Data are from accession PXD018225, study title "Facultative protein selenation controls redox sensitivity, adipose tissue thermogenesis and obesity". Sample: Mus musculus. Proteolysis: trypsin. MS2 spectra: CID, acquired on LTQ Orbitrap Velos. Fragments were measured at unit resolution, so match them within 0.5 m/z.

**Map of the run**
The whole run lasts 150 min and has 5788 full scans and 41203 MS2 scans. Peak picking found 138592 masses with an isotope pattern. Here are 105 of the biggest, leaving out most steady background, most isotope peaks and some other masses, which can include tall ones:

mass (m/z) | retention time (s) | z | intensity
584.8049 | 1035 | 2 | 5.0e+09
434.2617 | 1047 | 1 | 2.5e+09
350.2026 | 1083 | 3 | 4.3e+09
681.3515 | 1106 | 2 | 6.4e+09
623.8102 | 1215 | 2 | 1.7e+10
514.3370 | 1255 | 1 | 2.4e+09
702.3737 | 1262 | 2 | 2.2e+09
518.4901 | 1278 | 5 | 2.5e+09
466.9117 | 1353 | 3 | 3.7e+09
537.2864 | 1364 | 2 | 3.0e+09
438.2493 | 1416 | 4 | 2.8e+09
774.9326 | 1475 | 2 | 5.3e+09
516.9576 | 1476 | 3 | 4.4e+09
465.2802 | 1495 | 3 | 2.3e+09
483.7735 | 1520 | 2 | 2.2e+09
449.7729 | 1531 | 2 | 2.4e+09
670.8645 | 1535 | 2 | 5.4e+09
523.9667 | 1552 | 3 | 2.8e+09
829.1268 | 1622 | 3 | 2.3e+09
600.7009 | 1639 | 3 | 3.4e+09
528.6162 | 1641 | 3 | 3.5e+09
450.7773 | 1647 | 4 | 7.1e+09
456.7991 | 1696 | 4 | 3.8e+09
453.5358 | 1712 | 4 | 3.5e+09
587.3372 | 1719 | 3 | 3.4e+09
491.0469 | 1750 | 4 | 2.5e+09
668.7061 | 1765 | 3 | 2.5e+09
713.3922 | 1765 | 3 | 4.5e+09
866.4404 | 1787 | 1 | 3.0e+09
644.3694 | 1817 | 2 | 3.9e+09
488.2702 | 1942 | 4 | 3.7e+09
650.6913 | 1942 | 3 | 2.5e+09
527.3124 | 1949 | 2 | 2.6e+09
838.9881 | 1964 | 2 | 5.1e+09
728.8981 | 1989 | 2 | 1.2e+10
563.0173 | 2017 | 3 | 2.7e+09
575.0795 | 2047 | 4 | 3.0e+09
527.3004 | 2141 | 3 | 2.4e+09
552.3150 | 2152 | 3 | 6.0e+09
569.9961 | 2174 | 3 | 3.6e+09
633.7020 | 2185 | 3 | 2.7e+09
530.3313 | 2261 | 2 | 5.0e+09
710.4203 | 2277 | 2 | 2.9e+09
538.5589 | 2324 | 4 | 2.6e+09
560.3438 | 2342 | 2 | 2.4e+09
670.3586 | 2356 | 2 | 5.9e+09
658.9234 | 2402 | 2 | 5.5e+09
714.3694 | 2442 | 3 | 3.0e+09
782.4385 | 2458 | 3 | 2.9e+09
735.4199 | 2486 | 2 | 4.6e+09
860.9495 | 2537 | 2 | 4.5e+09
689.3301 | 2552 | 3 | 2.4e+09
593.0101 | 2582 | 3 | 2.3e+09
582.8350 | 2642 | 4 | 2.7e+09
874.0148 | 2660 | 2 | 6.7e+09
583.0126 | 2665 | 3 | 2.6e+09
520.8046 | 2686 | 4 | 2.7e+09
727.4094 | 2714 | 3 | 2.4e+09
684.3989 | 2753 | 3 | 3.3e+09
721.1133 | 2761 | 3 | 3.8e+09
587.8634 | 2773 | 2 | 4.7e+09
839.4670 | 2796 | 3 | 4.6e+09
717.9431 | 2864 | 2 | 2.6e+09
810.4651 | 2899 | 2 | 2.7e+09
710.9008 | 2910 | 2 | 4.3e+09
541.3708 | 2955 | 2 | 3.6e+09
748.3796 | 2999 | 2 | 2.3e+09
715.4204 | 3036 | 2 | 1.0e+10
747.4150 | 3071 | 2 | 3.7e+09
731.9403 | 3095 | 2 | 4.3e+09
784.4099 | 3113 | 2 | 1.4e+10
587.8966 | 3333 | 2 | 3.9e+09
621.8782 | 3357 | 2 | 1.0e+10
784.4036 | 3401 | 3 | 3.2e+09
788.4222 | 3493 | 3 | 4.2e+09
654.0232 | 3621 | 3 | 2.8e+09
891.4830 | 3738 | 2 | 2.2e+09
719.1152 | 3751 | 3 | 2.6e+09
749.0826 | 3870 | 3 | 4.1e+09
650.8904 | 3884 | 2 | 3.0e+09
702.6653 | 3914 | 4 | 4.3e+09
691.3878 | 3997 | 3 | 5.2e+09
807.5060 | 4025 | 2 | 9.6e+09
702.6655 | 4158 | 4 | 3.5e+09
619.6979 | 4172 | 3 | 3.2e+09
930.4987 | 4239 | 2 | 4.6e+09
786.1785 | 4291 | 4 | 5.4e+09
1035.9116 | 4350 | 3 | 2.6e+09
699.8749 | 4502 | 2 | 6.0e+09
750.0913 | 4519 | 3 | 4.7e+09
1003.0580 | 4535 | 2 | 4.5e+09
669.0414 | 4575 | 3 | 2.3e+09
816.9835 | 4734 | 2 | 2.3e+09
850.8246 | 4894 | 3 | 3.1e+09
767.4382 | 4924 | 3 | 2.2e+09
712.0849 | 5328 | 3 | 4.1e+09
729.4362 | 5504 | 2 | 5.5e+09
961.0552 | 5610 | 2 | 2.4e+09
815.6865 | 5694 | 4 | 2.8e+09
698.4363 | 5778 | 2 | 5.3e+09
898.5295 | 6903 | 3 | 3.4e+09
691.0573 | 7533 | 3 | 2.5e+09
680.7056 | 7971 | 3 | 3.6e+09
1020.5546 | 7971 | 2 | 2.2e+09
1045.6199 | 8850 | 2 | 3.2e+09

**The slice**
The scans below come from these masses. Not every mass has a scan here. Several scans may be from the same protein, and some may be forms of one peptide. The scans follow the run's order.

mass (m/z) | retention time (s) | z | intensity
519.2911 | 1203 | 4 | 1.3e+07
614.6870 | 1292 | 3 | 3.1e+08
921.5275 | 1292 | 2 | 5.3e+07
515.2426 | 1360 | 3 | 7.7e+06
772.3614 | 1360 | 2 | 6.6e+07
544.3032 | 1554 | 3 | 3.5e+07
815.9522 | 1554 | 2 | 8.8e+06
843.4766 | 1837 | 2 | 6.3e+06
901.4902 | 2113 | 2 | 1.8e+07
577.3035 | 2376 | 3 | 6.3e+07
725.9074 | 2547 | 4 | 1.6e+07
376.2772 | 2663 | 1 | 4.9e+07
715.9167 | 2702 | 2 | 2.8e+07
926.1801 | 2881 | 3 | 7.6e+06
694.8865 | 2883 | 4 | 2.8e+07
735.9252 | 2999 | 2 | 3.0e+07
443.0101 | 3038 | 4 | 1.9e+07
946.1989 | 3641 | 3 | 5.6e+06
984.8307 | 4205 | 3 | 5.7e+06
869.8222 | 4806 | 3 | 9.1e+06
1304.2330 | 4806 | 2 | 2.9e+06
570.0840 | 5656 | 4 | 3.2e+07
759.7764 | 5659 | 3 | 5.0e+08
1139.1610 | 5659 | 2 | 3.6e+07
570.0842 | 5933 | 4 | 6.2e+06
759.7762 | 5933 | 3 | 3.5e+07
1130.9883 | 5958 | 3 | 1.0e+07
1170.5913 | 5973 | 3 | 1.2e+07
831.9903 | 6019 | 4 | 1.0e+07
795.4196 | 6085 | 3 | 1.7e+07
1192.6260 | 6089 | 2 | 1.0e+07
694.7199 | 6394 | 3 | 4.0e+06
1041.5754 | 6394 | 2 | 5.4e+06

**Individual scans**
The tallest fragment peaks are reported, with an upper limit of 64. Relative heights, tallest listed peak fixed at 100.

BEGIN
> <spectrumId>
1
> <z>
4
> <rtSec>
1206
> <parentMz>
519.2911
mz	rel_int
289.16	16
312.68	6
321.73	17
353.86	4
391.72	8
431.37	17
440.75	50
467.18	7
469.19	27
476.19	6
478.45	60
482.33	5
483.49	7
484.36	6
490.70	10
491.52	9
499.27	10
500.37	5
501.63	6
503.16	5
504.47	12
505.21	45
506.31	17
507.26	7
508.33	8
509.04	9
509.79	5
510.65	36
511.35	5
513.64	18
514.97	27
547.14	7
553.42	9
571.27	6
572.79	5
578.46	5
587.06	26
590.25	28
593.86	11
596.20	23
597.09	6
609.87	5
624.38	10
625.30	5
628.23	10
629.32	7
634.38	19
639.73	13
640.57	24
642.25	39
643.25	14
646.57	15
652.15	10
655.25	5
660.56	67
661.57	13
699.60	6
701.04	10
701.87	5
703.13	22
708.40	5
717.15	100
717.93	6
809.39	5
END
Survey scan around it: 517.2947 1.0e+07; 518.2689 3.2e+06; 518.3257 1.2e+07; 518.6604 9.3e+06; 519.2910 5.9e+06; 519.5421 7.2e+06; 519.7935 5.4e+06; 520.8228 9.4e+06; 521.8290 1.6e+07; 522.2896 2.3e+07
Explained peaks:
289.16 → y2+
505.21 → y4+
642.25 → y5+
321.73 → y5++
509.04 → y8++
587.06 → b5++
660.56 → b6++
440.75 → b6+++
717.15 → b7++
478.45 → b7+++
596.20 → b10+++
514.97 → precursor-H2O++++
506.31 → y4+ isotope
643.25 → y5+ isotope
Top hit: [TMT6plex]-K[TMT6plex]RWENFIHSENR (high, 98%)

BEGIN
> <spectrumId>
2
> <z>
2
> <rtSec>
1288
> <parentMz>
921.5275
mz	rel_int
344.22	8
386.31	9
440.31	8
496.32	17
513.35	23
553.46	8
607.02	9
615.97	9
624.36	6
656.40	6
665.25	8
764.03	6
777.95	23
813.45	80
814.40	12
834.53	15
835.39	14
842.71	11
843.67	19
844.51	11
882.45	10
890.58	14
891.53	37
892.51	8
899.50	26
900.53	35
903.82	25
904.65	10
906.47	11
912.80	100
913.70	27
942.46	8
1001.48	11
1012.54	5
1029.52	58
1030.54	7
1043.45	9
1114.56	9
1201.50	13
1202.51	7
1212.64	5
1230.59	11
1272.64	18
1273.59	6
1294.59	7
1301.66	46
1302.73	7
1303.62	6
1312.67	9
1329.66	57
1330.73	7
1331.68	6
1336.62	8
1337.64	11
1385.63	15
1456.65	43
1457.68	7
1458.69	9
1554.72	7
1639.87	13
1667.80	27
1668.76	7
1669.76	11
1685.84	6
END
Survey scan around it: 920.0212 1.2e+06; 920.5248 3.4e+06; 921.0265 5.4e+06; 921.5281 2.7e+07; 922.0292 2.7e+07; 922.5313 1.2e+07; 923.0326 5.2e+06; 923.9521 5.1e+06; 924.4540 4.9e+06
Explained peaks:
513.35 → y4+
813.45 → y8+
942.46 → y9+
1043.45 → y10+
1114.56 → y11+
1201.50 → y12+
1272.64 → y13+
1385.63 → y14+
1456.65 → y15+
386.31 → b1+
900.53 → b7+
1029.52 → b8+
1230.59 → b11+
615.97 → b11++
1329.66 → b12+
1554.72 → b14+
777.95 → b14++
1667.80 → b15+
834.53 → b15++
496.32 → y4-NH3+
440.31 → b2-NH3+
624.36 → b4-NH3+
882.45 → b7-H2O+
1012.54 → b8-NH3+
1212.64 → b11-H2O+
1312.67 → b12-NH3+
1301.66 → a12+
1639.87 → a15+
912.80 → precursor-H2O++
814.40 → y8+ isotope
1030.54 → b8+ isotope
1202.51 → y12+ isotope
1273.59 → y13+ isotope
1330.73 → b12+ isotope
1457.68 → y15+ isotope
1668.76 → b15+ isotope
Top hit: [TMT6plex]-RAIASATEGGSVPQIR (high, 99%)

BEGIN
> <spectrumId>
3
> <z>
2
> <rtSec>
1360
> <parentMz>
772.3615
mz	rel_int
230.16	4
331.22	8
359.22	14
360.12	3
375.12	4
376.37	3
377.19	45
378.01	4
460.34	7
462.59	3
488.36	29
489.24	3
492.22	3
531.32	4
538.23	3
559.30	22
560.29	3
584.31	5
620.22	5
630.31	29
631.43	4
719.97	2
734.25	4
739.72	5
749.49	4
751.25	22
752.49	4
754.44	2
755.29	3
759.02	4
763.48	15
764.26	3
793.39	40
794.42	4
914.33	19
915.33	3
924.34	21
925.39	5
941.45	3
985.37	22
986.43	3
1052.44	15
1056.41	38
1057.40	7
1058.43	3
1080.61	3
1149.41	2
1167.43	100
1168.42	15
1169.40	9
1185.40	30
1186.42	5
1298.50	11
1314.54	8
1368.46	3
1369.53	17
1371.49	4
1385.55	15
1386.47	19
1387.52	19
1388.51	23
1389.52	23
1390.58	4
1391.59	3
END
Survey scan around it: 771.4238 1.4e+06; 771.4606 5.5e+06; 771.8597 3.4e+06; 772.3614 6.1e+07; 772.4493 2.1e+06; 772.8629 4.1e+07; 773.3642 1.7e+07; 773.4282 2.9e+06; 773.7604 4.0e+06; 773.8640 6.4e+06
Explained peaks:
377.19 → y3+
492.22 → y4+
620.22 → y5+
751.25 → y6+
914.33 → y7+
985.37 → y8+
1056.41 → y9+
1185.40 → y10+
359.22 → b1+
488.36 → b2+
559.30 → b3+
630.31 → b4+
793.39 → b5+
924.34 → b6+
1052.44 → b7+
1167.43 → b8+
1298.50 → b9+
1369.53 → b10+
734.25 → y6-NH3+
1149.41 → b8-H2O+
331.22 → a1+
460.34 → a2+
531.32 → a3+
763.48 → precursor-H2O++
378.01 → y3+ isotope
489.24 → b2+ isotope
560.29 → b3+ isotope
631.43 → b4+ isotope
794.42 → b5+ isotope
915.33 → y7+ isotope
925.39 → b6+ isotope
986.43 → y8+ isotope
1057.40 → y9+ isotope
1186.42 → y10+ isotope
Top hit: [TMT6plex]-EEAAYMQDMAR (high, 99%)

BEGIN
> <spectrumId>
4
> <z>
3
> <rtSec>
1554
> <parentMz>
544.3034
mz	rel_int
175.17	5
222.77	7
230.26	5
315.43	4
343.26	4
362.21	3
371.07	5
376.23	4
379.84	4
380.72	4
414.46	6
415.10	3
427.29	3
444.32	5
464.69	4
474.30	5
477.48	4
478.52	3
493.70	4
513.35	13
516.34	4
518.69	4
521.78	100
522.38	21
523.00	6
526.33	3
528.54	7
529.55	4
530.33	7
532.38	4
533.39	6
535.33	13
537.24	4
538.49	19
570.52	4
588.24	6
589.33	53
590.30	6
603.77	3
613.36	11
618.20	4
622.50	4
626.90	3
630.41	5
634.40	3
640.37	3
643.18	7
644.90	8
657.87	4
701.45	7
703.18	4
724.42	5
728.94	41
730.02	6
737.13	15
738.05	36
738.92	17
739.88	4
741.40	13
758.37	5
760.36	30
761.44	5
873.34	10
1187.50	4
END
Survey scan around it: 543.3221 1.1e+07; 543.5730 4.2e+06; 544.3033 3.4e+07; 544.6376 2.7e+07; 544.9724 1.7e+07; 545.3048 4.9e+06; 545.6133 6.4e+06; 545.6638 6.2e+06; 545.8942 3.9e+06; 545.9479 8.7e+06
Explained peaks:
175.17 → y1+
444.32 → y3+
630.41 → y5+
758.37 → y6+
379.84 → y6++
521.78 → y9++
644.90 → y11++
343.26 → b1+
474.30 → b2+
589.33 → b3+
760.36 → b5+
873.34 → b6+
1187.50 → b9+
728.94 → b11++
613.36 → y5-NH3+
741.40 → y6-NH3+
538.49 → precursor-H2O+++
590.30 → b3+ isotope
761.44 → b5+ isotope
Top hit: [TMT6plex]-IMDNGIQGELRR (high, 99%)

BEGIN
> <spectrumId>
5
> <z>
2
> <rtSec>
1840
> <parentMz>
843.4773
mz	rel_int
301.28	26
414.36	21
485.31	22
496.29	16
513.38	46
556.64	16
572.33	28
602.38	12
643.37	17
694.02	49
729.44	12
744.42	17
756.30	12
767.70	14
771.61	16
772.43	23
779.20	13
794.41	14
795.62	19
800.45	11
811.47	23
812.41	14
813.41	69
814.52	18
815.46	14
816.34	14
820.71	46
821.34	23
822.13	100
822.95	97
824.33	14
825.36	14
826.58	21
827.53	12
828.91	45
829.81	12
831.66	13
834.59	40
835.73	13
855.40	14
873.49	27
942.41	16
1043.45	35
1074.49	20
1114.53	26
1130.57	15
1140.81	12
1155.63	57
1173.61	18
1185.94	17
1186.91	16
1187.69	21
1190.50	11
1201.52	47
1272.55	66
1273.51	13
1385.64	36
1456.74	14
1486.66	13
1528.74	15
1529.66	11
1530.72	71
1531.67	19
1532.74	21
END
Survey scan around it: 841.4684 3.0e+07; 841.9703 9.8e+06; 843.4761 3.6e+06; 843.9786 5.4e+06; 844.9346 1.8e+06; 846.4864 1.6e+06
Compared with scan 2, the neutral mass is about 156.10 Da lighter. The peaks in common include scan 2's y4+, y8+, y9+, y10+, y11+, y12+, y13+ and y14+. Shifted by that mass: that scan's b7+ to 744.42 (b6+ here), b8+ to 873.49 (b7+ here), b11+ to 1074.49 (b10+ here), b12+ to 1173.61 (b11+ here).
Explained peaks:
513.38 → y4+
756.30 → y7+
813.41 → y8+
942.41 → y9+
1043.45 → y10+
1114.53 → y11+
1201.52 → y12+
1272.55 → y13+
1385.64 → y14+
301.28 → b1+
414.36 → b2+
485.31 → b3+
572.33 → b4+
643.37 → b5+
744.42 → b6+
873.49 → b7+
1074.49 → b10+
1173.61 → b11+
496.29 → y4-NH3+
855.40 → b7-H2O+
1155.63 → b11-H2O+
834.59 → precursor-H2O++
814.52 → y8+ isotope
1273.51 → y13+ isotope
Top hit: [TMT6plex]-AIASATEGGSVPQIR (high, 99%)

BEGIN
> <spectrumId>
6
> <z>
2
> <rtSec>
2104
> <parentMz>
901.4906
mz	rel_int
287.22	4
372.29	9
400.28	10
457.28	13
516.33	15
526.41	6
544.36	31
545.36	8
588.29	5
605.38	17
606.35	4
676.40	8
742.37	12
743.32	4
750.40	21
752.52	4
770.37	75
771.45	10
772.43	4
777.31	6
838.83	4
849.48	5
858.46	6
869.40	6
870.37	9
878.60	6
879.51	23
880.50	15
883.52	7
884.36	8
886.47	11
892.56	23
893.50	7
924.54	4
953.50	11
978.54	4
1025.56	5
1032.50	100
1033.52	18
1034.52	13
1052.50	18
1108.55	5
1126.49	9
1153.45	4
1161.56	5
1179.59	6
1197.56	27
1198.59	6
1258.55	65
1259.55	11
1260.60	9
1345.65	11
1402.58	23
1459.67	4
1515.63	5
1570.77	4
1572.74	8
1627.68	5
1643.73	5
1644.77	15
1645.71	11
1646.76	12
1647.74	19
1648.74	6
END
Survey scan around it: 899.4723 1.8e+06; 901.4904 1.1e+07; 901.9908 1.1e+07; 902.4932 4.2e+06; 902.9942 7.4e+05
Explained peaks:
605.38 → y5+
676.40 → y6+
777.31 → y7+
1032.50 → y10+
1161.56 → y11+
1258.55 → y12+
1345.65 → y13+
1402.58 → y14+
1515.63 → y15+
287.22 → b1+
400.28 → b2+
457.28 → b3+
544.36 → b4+
770.37 → b6+
924.54 → b8+
1025.56 → b9+
1126.49 → b10+
1197.56 → b11+
1570.77 → b14+
1627.68 → b15+
588.29 → y5-NH3+
526.41 → b4-H2O+
752.52 → b6-H2O+
849.48 → b7-H2O+
1108.55 → b10-H2O+
1179.59 → b11-H2O+
372.29 → a2+
516.33 → a4+
742.37 → a6+
892.56 → precursor-H2O++
545.36 → b4+ isotope
606.35 → y5+ isotope
771.45 → b6+ isotope
1033.52 → y10+ isotope
1198.59 → b11+ isotope
1259.55 → y12+ isotope
Top hit: [TMT6plex]-GLGSPEPGTTAPYLGR (high, 99%)

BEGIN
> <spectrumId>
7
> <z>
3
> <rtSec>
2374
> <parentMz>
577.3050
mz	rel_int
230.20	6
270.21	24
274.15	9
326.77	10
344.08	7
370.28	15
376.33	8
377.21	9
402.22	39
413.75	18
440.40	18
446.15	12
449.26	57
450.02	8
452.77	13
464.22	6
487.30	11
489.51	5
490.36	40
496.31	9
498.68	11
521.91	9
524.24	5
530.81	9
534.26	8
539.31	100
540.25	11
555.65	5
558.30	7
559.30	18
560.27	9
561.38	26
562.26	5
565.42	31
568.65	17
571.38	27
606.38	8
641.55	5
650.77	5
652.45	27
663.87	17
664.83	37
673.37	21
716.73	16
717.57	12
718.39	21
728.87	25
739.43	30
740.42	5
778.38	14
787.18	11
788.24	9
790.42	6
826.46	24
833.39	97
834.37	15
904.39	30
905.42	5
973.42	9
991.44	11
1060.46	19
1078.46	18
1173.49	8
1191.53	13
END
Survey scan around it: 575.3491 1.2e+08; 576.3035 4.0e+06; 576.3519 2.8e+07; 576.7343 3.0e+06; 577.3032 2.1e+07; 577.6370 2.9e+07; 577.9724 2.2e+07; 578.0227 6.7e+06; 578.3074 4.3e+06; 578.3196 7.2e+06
Explained peaks:
274.15 → y2+
402.22 → y3+
539.31 → y4+
652.45 → y5+
326.77 → y5++
739.43 → y6+
370.28 → y6++
826.46 → y7+
413.75 → y7++
449.26 → y8++
377.21 → b1+
490.36 → b2+
718.39 → b3+
833.39 → b4+
904.39 → b5+
991.44 → b6+
496.31 → b6++
1078.46 → b7+
1191.53 → b8+
664.83 → b9++
728.87 → b10++
778.38 → b11++
440.40 → y8-H2O++
487.30 → b6-H2O++
1060.46 → b7-H2O+
530.81 → b7-H2O++
1173.49 → b8-H2O+
270.21 → y4++ or y7-H2O+++
571.38 → precursor-H2O+++
540.25 → y4+ isotope
740.42 → y6+ isotope
834.37 → b4+ isotope
905.42 → b5+ isotope
Top hit: [TMT6plex]-FIC[Nethylmaleimide]DASSLHQVR (high, 99%)

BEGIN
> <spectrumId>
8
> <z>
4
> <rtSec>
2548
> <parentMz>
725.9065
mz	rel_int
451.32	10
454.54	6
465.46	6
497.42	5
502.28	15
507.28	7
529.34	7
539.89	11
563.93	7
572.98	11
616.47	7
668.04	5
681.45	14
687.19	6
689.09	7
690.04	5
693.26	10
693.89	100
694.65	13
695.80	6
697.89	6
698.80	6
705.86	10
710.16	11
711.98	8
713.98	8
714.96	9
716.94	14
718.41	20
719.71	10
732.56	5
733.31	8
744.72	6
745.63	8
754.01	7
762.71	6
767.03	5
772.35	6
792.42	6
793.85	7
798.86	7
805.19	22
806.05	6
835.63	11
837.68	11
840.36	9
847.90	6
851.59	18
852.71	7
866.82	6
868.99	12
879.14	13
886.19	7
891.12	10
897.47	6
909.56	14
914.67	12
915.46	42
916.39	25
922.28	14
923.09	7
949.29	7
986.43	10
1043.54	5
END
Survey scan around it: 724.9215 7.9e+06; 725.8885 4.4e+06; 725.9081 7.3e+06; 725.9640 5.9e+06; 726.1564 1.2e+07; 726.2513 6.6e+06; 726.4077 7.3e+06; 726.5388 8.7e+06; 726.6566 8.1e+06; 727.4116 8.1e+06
Explained peaks:
507.28 → y2+
733.31 → y4+
697.89 → y9++
879.14 → y12++
572.98 → b6++
835.63 → b10++
502.28 → y6++ or y10-H2O+++
986.43 → y14++ or y6-NH3+
Top hit: [TMT6plex]-K[TMT6plex]TQLQSFSQYVENRPEMK[TMT6plex] (high, 99%)

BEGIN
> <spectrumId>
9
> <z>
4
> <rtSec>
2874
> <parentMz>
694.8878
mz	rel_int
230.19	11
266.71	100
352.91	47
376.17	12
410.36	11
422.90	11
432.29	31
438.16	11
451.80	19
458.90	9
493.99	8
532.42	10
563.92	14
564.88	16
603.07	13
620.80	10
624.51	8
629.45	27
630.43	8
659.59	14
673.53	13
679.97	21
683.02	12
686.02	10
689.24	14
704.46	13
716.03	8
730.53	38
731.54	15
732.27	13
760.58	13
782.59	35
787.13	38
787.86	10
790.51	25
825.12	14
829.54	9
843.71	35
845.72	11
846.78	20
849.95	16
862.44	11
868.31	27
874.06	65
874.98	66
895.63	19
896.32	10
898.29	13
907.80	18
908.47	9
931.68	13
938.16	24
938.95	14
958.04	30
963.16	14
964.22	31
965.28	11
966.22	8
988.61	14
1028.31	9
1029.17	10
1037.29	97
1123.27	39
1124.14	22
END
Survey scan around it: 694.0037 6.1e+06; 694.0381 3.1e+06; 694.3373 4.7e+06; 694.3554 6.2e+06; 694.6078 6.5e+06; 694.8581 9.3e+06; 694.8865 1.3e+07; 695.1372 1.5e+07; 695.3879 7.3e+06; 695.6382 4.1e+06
Explained peaks:
532.42 → y2+
266.71 → y2++
704.46 → y4+
352.91 → y4++
410.36 → y5++
603.07 → y9++
659.59 → y10++
760.58 → y12++
825.12 → y13++
938.16 → y15++
782.59 → y17+++
432.29 → b2+
451.80 → b4++
564.88 → b6++
730.53 → b9++
787.13 → b10++
843.71 → b11++
907.80 → b12++
1037.29 → b15++
1123.27 → b17++
629.45 → b7++ or y3-H2O+
Top hit: [TMT6plex]-SDK[TMT6plex]LPEEMALLQGSN[Deamidated]GDK[TMT6plex]R (high, 98%)

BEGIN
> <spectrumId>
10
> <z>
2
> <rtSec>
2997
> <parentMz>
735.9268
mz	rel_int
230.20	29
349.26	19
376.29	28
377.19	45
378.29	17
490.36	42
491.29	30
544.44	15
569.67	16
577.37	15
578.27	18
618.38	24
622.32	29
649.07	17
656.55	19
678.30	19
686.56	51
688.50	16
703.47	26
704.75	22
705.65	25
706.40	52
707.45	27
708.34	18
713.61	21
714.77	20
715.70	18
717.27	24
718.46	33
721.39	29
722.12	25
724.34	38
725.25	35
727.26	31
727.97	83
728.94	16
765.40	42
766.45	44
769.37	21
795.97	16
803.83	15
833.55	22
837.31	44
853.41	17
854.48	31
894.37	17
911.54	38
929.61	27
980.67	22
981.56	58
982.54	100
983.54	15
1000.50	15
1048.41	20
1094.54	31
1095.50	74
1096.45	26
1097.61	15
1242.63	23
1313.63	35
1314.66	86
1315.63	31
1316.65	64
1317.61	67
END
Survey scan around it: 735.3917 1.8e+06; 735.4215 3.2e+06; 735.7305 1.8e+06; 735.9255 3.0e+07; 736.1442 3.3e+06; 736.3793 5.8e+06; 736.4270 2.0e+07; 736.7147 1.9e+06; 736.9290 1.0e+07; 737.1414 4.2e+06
Explained peaks:
376.29 → y1+
618.38 → y3+
765.40 → y4+
894.37 → y5+
981.56 → y6+
1094.54 → y7+
377.19 → b1+
577.37 → b3+
706.40 → b4+
853.41 → b5+
1095.50 → b7+
349.26 → a1+
490.36 → y2+ or b2+
727.26 → precursor-H2O++
378.29 → b1+ isotope
707.45 → b4+ isotope
1096.45 → b7+ isotope
Top hit: [TMT6plex]-FLSEFQNK[TMT6plex] (high, 99%)

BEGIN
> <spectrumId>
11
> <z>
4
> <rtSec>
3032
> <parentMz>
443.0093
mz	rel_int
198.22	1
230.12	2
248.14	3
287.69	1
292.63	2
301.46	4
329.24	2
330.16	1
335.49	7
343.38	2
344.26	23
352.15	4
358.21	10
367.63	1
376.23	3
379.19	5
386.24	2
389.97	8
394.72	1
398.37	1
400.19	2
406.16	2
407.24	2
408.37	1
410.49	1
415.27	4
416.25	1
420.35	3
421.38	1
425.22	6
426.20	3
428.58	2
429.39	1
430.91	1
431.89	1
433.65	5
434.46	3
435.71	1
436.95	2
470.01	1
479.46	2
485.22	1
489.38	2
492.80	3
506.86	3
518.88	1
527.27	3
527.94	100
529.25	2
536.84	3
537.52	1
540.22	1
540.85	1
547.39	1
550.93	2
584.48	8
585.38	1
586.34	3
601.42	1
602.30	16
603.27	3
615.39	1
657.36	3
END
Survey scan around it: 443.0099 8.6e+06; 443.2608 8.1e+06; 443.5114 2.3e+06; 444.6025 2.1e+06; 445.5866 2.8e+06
Explained peaks:
376.23 → y1+
527.94 → b9++
415.27 → y2-H2O+
416.25 → y2-H2O+ isotope
Top hit: [TMT6plex]-GLTGRPGDAGPQGK[TMT6plex] (fairly high, 95%)

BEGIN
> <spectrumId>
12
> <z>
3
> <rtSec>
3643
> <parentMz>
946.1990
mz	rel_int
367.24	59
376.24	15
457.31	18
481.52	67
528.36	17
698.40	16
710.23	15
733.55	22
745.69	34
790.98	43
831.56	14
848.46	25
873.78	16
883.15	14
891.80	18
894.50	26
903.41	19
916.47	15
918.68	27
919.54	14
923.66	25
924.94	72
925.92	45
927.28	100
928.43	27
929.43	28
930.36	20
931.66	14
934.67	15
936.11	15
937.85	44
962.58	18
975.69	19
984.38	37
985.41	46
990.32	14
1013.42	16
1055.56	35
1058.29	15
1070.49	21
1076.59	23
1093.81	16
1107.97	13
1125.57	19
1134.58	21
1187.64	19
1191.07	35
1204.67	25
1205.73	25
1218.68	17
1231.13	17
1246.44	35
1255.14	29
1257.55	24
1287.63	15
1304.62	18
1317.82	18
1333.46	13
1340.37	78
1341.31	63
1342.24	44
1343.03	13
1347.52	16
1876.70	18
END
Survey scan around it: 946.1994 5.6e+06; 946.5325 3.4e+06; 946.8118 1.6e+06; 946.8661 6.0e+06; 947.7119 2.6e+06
Explained peaks:
376.24 → y1+
733.55 → y2+
367.24 → y2++
848.46 → y3+
481.52 → y4++
1076.59 → y5+
1204.67 → y6+
1317.82 → y7+
745.69 → y9++
891.80 → y11++
927.28 → y12++
1013.42 → y14++
1070.49 → y15++
1134.58 → y16++
1191.07 → y17++
1255.14 → y18++
457.31 → b2+
698.40 → b4+
1055.56 → b8+
528.36 → b8++
1218.68 → b9+
1347.52 → b10+
1231.13 → b18++
831.56 → y3-NH3+
1187.64 → y6-NH3+
975.69 → y13-H2O++
929.43 → b15-H2O++
710.23 → b11++ or y8++
984.38 → b7+ or y13++
Top hit: [TMT6plex]-VQLQNGDAYEATIQDIDK[TMT6plex]K[TMT6plex] (high, 99%)

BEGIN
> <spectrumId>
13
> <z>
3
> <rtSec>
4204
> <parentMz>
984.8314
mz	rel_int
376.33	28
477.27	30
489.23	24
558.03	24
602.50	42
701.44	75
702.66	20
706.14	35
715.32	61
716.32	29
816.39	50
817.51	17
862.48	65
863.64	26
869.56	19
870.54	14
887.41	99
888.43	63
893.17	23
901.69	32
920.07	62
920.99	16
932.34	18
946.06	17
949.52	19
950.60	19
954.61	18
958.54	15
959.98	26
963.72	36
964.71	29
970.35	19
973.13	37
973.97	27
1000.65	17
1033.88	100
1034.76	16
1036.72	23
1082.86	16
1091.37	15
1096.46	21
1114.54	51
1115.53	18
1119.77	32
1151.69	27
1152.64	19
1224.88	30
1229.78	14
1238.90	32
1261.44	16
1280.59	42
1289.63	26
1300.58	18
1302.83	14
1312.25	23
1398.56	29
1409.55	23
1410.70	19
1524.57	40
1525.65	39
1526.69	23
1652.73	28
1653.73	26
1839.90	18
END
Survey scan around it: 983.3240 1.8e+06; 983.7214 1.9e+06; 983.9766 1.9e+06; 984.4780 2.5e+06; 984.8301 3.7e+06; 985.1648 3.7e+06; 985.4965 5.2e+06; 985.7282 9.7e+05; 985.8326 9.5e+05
Explained peaks:
376.33 → y1+
477.27 → y2+
701.44 → y4+
816.39 → y5+
887.41 → y6+
1000.65 → y7+
1114.54 → y8+
558.03 → y8++
1300.58 → y9+
901.69 → y13++
1119.77 → y17++
489.23 → b3+
602.50 → b4+
715.32 → b5+
862.48 → b6+
949.52 → b7+
1151.69 → b9+
1280.59 → b10+
1409.55 → b11+
1524.57 → b12+
1652.73 → b13+
920.07 → b14++
1033.88 → b16++
1238.90 → b20++
1096.46 → y8-H2O+
716.32 → b5+ isotope
817.51 → y5+ isotope
863.64 → b6+ isotope
888.43 → y6+ isotope
1115.53 → y8+ isotope
1152.64 → b9+ isotope
1525.65 → b12+ isotope
1653.73 → b13+ isotope
Top hit: [TMT6plex]-TSALLFSSDEEDQWNIADSHTK[TMT6plex] (high, 99%)

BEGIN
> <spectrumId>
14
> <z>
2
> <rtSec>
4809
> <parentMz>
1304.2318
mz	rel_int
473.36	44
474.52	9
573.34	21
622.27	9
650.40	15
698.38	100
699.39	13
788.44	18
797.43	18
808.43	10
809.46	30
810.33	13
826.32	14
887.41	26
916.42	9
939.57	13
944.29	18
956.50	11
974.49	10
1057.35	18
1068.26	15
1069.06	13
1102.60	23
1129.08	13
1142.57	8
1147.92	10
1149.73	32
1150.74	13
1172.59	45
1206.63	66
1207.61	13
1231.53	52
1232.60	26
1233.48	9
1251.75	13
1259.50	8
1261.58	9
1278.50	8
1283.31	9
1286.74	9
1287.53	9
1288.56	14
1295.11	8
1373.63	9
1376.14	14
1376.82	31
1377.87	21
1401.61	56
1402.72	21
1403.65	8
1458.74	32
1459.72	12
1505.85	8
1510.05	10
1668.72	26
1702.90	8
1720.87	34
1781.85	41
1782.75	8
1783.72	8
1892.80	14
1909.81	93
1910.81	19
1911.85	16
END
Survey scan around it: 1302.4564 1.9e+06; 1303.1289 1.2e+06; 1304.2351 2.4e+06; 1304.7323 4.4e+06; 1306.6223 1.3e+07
Explained peaks:
473.36 → y2+
698.38 → y4+
826.32 → y5+
939.57 → y6+
1149.73 → y8+
1206.63 → y9+
1376.82 → y11+
1505.85 → y12+
1720.87 → y14+
573.34 → b3+
788.44 → b5+
887.41 → b6+
974.49 → b7+
1102.60 → b8+
1231.53 → b9+
1288.56 → b10+
1401.61 → b11+
1458.74 → b12+
1668.72 → b14+
1781.85 → b15+
1909.81 → b16+
809.46 → y5-NH3+
1702.90 → y14-H2O+
956.50 → b7-H2O+
1892.80 → b16-NH3+
1373.63 → a11+
808.43 → y5-H2O+ or y13-H2O++
1295.11 → precursor-H2O++
474.52 → y2+ isotope
699.39 → y4+ isotope
810.33 → y5-NH3+ isotope
1150.74 → y8+ isotope
1207.61 → y9+ isotope
1232.60 → b9+ isotope
1377.87 → y11+ isotope
1402.72 → b11+ isotope
1459.72 → b12+ isotope
1782.75 → b15+ isotope
1910.81 → b16+ isotope
Top hit: [TMT6plex]-DLDSQVSQEGLGPLLQPQPK[TMT6plex] (high, 99%)

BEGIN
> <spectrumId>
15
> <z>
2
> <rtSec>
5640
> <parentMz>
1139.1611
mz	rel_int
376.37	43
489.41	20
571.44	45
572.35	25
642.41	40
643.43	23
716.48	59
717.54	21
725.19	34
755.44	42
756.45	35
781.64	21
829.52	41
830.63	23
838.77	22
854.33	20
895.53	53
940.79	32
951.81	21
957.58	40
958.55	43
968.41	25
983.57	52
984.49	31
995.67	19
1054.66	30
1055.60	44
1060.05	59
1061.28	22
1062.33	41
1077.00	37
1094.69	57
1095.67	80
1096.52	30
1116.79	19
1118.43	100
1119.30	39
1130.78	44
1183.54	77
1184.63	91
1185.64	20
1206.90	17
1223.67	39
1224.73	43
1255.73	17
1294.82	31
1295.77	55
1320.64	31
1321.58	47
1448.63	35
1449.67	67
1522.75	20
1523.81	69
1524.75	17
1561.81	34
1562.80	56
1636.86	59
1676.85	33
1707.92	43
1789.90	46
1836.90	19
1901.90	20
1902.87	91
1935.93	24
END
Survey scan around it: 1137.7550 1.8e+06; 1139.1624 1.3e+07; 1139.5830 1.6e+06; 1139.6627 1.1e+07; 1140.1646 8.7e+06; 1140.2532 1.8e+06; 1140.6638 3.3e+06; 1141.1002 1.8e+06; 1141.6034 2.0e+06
Explained peaks:
376.37 → y1+
489.41 → y2+
716.48 → y4+
829.52 → y5+
957.58 → y6+
1094.69 → y7+
1223.67 → y8+
1294.82 → y9+
1522.75 → y10+
854.33 → y12++
968.41 → y14++
571.44 → b3+
642.41 → b4+
755.44 → b5+
983.57 → b6+
1054.66 → b7+
1183.54 → b8+
1320.64 → b9+
1448.63 → b10+
1561.81 → b11+
781.64 → b11++
838.77 → b12++
1901.90 → b14+
951.81 → b14++
717.54 → y4+ isotope
830.63 → y5+ isotope
984.49 → b6+ isotope
Top hit: [TMT6plex]-LVEALC[Nethylmaleimide]AEHQINLIK[TMT6plex] (high, 99%)

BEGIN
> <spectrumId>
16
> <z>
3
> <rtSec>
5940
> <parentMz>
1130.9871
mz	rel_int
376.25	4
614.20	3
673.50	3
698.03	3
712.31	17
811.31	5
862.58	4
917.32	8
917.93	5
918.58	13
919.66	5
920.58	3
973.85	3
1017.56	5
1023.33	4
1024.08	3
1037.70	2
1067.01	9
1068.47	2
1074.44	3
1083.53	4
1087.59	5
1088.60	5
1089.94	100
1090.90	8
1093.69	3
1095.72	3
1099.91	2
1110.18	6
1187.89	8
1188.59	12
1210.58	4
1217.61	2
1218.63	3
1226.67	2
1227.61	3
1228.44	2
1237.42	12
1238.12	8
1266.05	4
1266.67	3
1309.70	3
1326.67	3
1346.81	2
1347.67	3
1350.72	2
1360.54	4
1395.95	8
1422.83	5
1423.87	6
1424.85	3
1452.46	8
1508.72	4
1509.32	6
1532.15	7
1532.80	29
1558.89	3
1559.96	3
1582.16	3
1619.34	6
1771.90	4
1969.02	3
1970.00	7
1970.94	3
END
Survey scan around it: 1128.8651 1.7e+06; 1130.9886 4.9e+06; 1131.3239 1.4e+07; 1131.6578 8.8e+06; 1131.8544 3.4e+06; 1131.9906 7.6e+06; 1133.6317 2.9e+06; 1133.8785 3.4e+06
Explained peaks:
376.25 → y1+
673.50 → y4+
918.58 → y7+
1017.56 → y8+
1217.61 → y10+
1346.81 → y11+
1558.89 → y13+
1969.02 → y17+
1532.15 → y25++
1226.67 → b7+
1422.83 → b9+
712.31 → b9++
917.32 → b13++
973.85 → b14++
1023.33 → b15++
1087.59 → b16++
1187.89 → b18++
1237.42 → b19++
919.66 → y7+ isotope
1559.96 → y13+ isotope
Top hit: [TMT6plex]-VPGEEK[TMT6plex]QPVPTPDLVEAEVGSTALLK[TMT6plex] (high, 99%)

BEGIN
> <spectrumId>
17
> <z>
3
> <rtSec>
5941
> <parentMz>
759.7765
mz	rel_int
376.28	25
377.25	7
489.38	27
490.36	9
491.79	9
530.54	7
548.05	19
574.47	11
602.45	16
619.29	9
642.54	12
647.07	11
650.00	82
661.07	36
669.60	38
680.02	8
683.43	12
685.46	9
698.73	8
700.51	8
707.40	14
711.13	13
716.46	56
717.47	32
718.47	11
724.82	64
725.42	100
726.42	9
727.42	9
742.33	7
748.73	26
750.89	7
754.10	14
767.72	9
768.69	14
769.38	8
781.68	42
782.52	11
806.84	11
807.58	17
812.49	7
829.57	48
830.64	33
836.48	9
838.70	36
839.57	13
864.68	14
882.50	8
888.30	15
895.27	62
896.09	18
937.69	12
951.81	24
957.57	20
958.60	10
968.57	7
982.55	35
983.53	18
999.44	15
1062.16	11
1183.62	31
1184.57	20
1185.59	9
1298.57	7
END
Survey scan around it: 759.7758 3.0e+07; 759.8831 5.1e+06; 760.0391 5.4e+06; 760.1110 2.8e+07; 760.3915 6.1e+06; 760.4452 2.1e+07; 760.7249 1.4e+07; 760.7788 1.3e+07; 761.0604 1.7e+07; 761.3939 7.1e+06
Same neutral mass as scan 15, at another charge, but 5 min later. Shared peaks include that scan's b11++, b12++, b14++, y1+, y2+, y4+, y5+ and y6+.
Explained peaks:
376.28 → y1+
489.38 → y2+
602.45 → y3+
716.46 → y4+
829.57 → y5+
957.57 → y6+
548.05 → y7++
642.54 → b4+
1183.62 → b8+
661.07 → b9++
724.82 → b10++
781.68 → b11++
838.70 → b12++
895.27 → b13++
951.81 → b14++
812.49 → y5-NH3+
754.10 → precursor-H2O+++
377.25 → y1+ isotope
490.36 → y2+ isotope
717.47 → y4+ isotope
830.64 → y5+ isotope
958.60 → y6+ isotope
1184.57 → b8+ isotope
Top hit: [TMT6plex]-LVEALC[Nethylmaleimide]AEHQINLIK[TMT6plex] (high, 99%)

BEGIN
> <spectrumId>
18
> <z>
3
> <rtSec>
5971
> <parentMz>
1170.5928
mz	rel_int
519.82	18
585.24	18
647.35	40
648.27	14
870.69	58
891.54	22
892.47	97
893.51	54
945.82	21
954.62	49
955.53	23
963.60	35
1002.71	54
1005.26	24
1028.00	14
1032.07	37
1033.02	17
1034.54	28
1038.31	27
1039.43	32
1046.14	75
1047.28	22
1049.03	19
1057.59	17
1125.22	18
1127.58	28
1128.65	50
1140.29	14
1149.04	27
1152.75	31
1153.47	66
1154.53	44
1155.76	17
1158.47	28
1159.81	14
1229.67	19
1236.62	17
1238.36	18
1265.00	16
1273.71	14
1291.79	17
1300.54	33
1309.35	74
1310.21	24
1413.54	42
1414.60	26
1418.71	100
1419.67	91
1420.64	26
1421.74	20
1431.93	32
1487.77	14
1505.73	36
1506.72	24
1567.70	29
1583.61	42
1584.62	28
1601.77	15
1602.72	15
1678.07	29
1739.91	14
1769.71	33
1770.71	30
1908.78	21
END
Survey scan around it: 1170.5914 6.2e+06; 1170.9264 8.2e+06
Explained peaks:
892.47 → y5+
963.60 → y6+
1034.54 → y7+
1418.71 → y10+
1505.73 → y11+
1739.91 → y13+
870.69 → y13++
954.62 → y15++
1005.26 → y16++
1049.03 → y17++
1236.62 → y20++
1431.93 → y23++
647.35 → b4+
891.54 → b6+
519.82 → b7++
585.24 → b8++
1300.54 → b9+
1413.54 → b10+
1601.77 → b12+
1769.71 → b14+
1002.71 → b16++
1046.14 → b17++
1238.36 → b20++
1273.71 → b21++
1309.35 → b22++
1567.70 → b26++
1265.00 → b21-NH3++ or b21-H2O++
648.27 → b4+ isotope
893.51 → y5+ isotope
1414.60 → b10+ isotope
1419.67 → y10+ isotope
1506.72 → y11+ isotope
1602.72 → b12+ isotope
1770.71 → b14+ isotope
Top hit: [TMT6plex]-SNSEPFFMMISTPAPHSPWTAAPQYQK[TMT6plex] as its M+1 isotope (high, 99%)

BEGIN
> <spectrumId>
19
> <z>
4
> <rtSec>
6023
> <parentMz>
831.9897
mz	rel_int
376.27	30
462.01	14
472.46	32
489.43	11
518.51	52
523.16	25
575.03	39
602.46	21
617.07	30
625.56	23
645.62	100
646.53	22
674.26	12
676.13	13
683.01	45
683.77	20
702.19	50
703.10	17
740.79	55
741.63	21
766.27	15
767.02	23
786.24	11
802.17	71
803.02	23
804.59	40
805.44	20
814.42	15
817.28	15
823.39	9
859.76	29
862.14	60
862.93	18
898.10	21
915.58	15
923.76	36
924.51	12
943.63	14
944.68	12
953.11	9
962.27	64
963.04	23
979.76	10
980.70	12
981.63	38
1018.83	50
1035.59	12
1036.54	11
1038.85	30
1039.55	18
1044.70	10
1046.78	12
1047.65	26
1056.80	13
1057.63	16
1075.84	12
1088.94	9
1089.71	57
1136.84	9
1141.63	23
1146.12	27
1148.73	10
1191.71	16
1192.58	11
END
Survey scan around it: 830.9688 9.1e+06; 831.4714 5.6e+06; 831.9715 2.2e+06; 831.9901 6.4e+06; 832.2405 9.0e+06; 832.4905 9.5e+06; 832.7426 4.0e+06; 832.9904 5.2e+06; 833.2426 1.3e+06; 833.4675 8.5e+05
Explained peaks:
376.27 → y1+
943.63 → y4+
472.46 → y4++
1044.70 → y5+
645.62 → y8++
702.19 → y9++
859.76 → y12++
923.76 → y13++
1088.94 → y16++
1146.12 → y17++
462.01 → b6++
1035.59 → b7+
518.51 → b7++
1148.73 → b8+
575.03 → b8++
625.56 → b9++
683.01 → b10++
740.79 → b11++
804.59 → b12++
862.14 → b13++
962.27 → b15++
1018.83 → b16++
1075.84 → b18++
1191.71 → b20++
802.17 → y18+++ or y11++
Top hit: [TMT6plex]-RPNVLLLLTDDQDAELGGMTPLK[TMT6plex]K[TMT6plex] (high, 99%)

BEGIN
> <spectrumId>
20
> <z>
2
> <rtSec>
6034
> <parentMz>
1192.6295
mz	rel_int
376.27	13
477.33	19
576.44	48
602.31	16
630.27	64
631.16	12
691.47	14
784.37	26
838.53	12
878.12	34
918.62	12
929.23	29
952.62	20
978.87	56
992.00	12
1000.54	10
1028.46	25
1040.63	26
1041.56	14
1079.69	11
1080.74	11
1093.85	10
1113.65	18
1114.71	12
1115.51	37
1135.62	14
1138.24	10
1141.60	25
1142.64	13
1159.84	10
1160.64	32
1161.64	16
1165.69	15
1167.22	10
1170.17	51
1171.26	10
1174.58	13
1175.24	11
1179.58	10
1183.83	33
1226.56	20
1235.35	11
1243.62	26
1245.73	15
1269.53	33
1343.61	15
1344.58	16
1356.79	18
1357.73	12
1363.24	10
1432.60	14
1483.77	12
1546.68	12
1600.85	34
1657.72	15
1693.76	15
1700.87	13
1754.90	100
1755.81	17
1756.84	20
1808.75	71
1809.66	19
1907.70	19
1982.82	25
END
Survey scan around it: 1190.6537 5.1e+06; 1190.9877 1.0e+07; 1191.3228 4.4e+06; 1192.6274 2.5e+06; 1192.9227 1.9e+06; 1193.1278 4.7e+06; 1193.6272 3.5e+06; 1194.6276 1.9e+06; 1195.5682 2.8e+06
Explained peaks:
376.27 → y1+
477.33 → y2+
576.44 → y3+
691.47 → y4+
838.53 → y5+
952.62 → y6+
1115.51 → y7+
1243.62 → y8+
1356.79 → y9+
1600.85 → y11+
1657.72 → y12+
1754.90 → y13+
878.12 → y13++
1982.82 → y14+
992.00 → y14++
630.27 → b3+
784.37 → b5+
1028.46 → b7+
1141.60 → b8+
1269.53 → b9+
1432.60 → b10+
1546.68 → b11+
1693.76 → b12+
1808.75 → b13+
1226.56 → y8-NH3+
602.31 → a3+
1000.54 → a7+
1183.83 → precursor-H2O++
631.16 → b3+ isotope
1142.64 → b8+ isotope
1357.73 → y9+ isotope
1755.81 → y13+ isotope
1809.66 → b13+ isotope
Top hit: [TMT6plex]-TAC[Nethylmaleimide]PGPFLQYNFDVTK[TMT6plex] (high, 99%)

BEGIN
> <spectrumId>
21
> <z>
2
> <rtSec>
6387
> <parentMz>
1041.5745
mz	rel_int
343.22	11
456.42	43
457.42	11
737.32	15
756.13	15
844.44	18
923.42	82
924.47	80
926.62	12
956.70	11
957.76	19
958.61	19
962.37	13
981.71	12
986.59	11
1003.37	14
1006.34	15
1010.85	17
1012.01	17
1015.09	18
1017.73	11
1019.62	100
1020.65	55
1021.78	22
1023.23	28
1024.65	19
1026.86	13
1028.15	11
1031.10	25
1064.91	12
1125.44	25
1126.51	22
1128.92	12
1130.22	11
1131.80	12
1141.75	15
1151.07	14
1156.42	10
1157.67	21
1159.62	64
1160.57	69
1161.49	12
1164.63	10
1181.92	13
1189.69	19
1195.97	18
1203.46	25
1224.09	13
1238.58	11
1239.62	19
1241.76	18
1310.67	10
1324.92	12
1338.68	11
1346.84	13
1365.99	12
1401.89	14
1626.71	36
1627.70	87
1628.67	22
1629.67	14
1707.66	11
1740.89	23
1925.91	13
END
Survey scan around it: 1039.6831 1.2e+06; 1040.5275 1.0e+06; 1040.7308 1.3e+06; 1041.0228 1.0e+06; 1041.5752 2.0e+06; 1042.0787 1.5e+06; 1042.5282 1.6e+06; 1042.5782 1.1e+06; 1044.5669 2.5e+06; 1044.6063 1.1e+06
Explained peaks:
737.32 → y4+
923.42 → y5+
1125.44 → y7+
1238.58 → y8+
1401.89 → y9+
1626.71 → y11+
343.22 → b1+
456.42 → b2+
844.44 → b5+
957.76 → b6+
1159.62 → b8+
1141.75 → b8-H2O+
457.42 → b2+ isotope
1126.51 → y7+ isotope
Top hit: [TMT6plex]-ILPQYLSN[Deamidated]WTMEK[TMT6plex] (high, 99%)

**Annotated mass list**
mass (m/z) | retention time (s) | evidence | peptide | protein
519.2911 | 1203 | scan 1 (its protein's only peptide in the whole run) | [TMT6plex]-K[TMT6plex]RWENFIHSENR | Csnk2a2 (rests on one peptide)
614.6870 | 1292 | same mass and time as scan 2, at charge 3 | [TMT6plex]-RAIASATEGGSVPQIR | Aifm1
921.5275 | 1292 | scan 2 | [TMT6plex]-RAIASATEGGSVPQIR | Aifm1
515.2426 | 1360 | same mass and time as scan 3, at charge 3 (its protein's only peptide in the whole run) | [TMT6plex]-EEAAYMQDMAR | Adck5 (rests on one peptide)
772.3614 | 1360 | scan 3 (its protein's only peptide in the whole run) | [TMT6plex]-EEAAYMQDMAR | Adck5 (rests on one peptide)
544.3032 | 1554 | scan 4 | [TMT6plex]-IMDNGIQGELRR | Zdhhc5
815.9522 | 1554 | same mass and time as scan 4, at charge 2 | [TMT6plex]-IMDNGIQGELRR | Zdhhc5
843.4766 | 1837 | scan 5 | [TMT6plex]-AIASATEGGSVPQIR | Aifm1
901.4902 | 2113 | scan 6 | [TMT6plex]-GLGSPEPGTTAPYLGR | Zdhhc5
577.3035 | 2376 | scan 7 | [TMT6plex]-FIC[Nethylmaleimide]DASSLHQVR | Taco1
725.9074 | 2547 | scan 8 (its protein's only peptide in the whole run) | [TMT6plex]-K[TMT6plex]TQLQSFSQYVENRPEMK[TMT6plex] | Ehbp1 (rests on one peptide)
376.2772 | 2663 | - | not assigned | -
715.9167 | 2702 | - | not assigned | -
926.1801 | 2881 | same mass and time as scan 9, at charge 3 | [TMT6plex]-SDK[TMT6plex]LPEEMALLQGSN[Deamidated]GDK[TMT6plex]R | Mcam
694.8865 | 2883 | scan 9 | [TMT6plex]-SDK[TMT6plex]LPEEMALLQGSN[Deamidated]GDK[TMT6plex]R | Mcam
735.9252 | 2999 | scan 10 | [TMT6plex]-FLSEFQNK[TMT6plex] | Htra3
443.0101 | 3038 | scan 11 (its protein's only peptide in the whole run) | [TMT6plex]-GLTGRPGDAGPQGK[TMT6plex] | Col2a1 (rests on one peptide)
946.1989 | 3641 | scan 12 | [TMT6plex]-VQLQNGDAYEATIQDIDK[TMT6plex]K[TMT6plex] | Htra3
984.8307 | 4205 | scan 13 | [TMT6plex]-TSALLFSSDEEDQWNIADSHTK[TMT6plex] | Washc2
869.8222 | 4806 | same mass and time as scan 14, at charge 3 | [TMT6plex]-DLDSQVSQEGLGPLLQPQPK[TMT6plex] | Hax1
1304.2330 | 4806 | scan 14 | [TMT6plex]-DLDSQVSQEGLGPLLQPQPK[TMT6plex] | Hax1
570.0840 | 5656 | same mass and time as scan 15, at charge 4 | [TMT6plex]-LVEALC[Nethylmaleimide]AEHQINLIK[TMT6plex] | Rps12
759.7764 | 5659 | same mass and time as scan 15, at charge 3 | [TMT6plex]-LVEALC[Nethylmaleimide]AEHQINLIK[TMT6plex] | Rps12
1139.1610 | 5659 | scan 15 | [TMT6plex]-LVEALC[Nethylmaleimide]AEHQINLIK[TMT6plex] | Rps12
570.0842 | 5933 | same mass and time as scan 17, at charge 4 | [TMT6plex]-LVEALC[Nethylmaleimide]AEHQINLIK[TMT6plex] | Rps12
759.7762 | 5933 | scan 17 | [TMT6plex]-LVEALC[Nethylmaleimide]AEHQINLIK[TMT6plex] | Rps12
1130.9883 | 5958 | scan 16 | [TMT6plex]-VPGEEK[TMT6plex]QPVPTPDLVEAEVGSTALLK[TMT6plex] | Mcam
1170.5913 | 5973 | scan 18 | [TMT6plex]-SNSEPFFMMISTPAPHSPWTAAPQYQK[TMT6plex] as its M+1 isotope | Gns
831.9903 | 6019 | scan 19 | [TMT6plex]-RPNVLLLLTDDQDAELGGMTPLK[TMT6plex]K[TMT6plex] | Gns
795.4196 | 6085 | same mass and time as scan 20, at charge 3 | [TMT6plex]-TAC[Nethylmaleimide]PGPFLQYNFDVTK[TMT6plex] | Acss2
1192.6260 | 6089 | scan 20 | [TMT6plex]-TAC[Nethylmaleimide]PGPFLQYNFDVTK[TMT6plex] | Acss2
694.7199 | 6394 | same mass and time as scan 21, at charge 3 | [TMT6plex]-ILPQYLSN[Deamidated]WTMEK[TMT6plex] | Aifm1
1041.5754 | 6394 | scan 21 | [TMT6plex]-ILPQYLSN[Deamidated]WTMEK[TMT6plex] | Aifm1

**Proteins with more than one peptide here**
- Scans 2, 5 and 21: 3 peptides of Apoptosis-inducing factor 1, mitochondrial (Aifm1, Q9Z0X1). These scans cover residues 111-126 and 342-354 of its 612 residues.
- Scans 4 and 6: 2 peptides of Palmitoyltransferase ZDHHC5 (Zdhhc5, Q8VDZ4). These scans cover residues 282-293 and 618-633 of its 715 residues.
- Scans 9 and 16: 2 peptides of Cell surface glycoprotein MUC18 (Mcam, Q8R2Y2). These scans cover residues 24-49 and 616-634 of its 648 residues.
- Scans 10 and 12: 2 peptides of Serine protease HTRA3 (Htra3, Q9D236). These scans cover residues 213-231 and 346-353 of its 459 residues.
- Scans 18 and 19: 2 peptides of N-acetylglucosamine-6-sulfatase (Gns, Q8BFR4). These scans cover residues 38-61 and 212-238 of its 544 residues.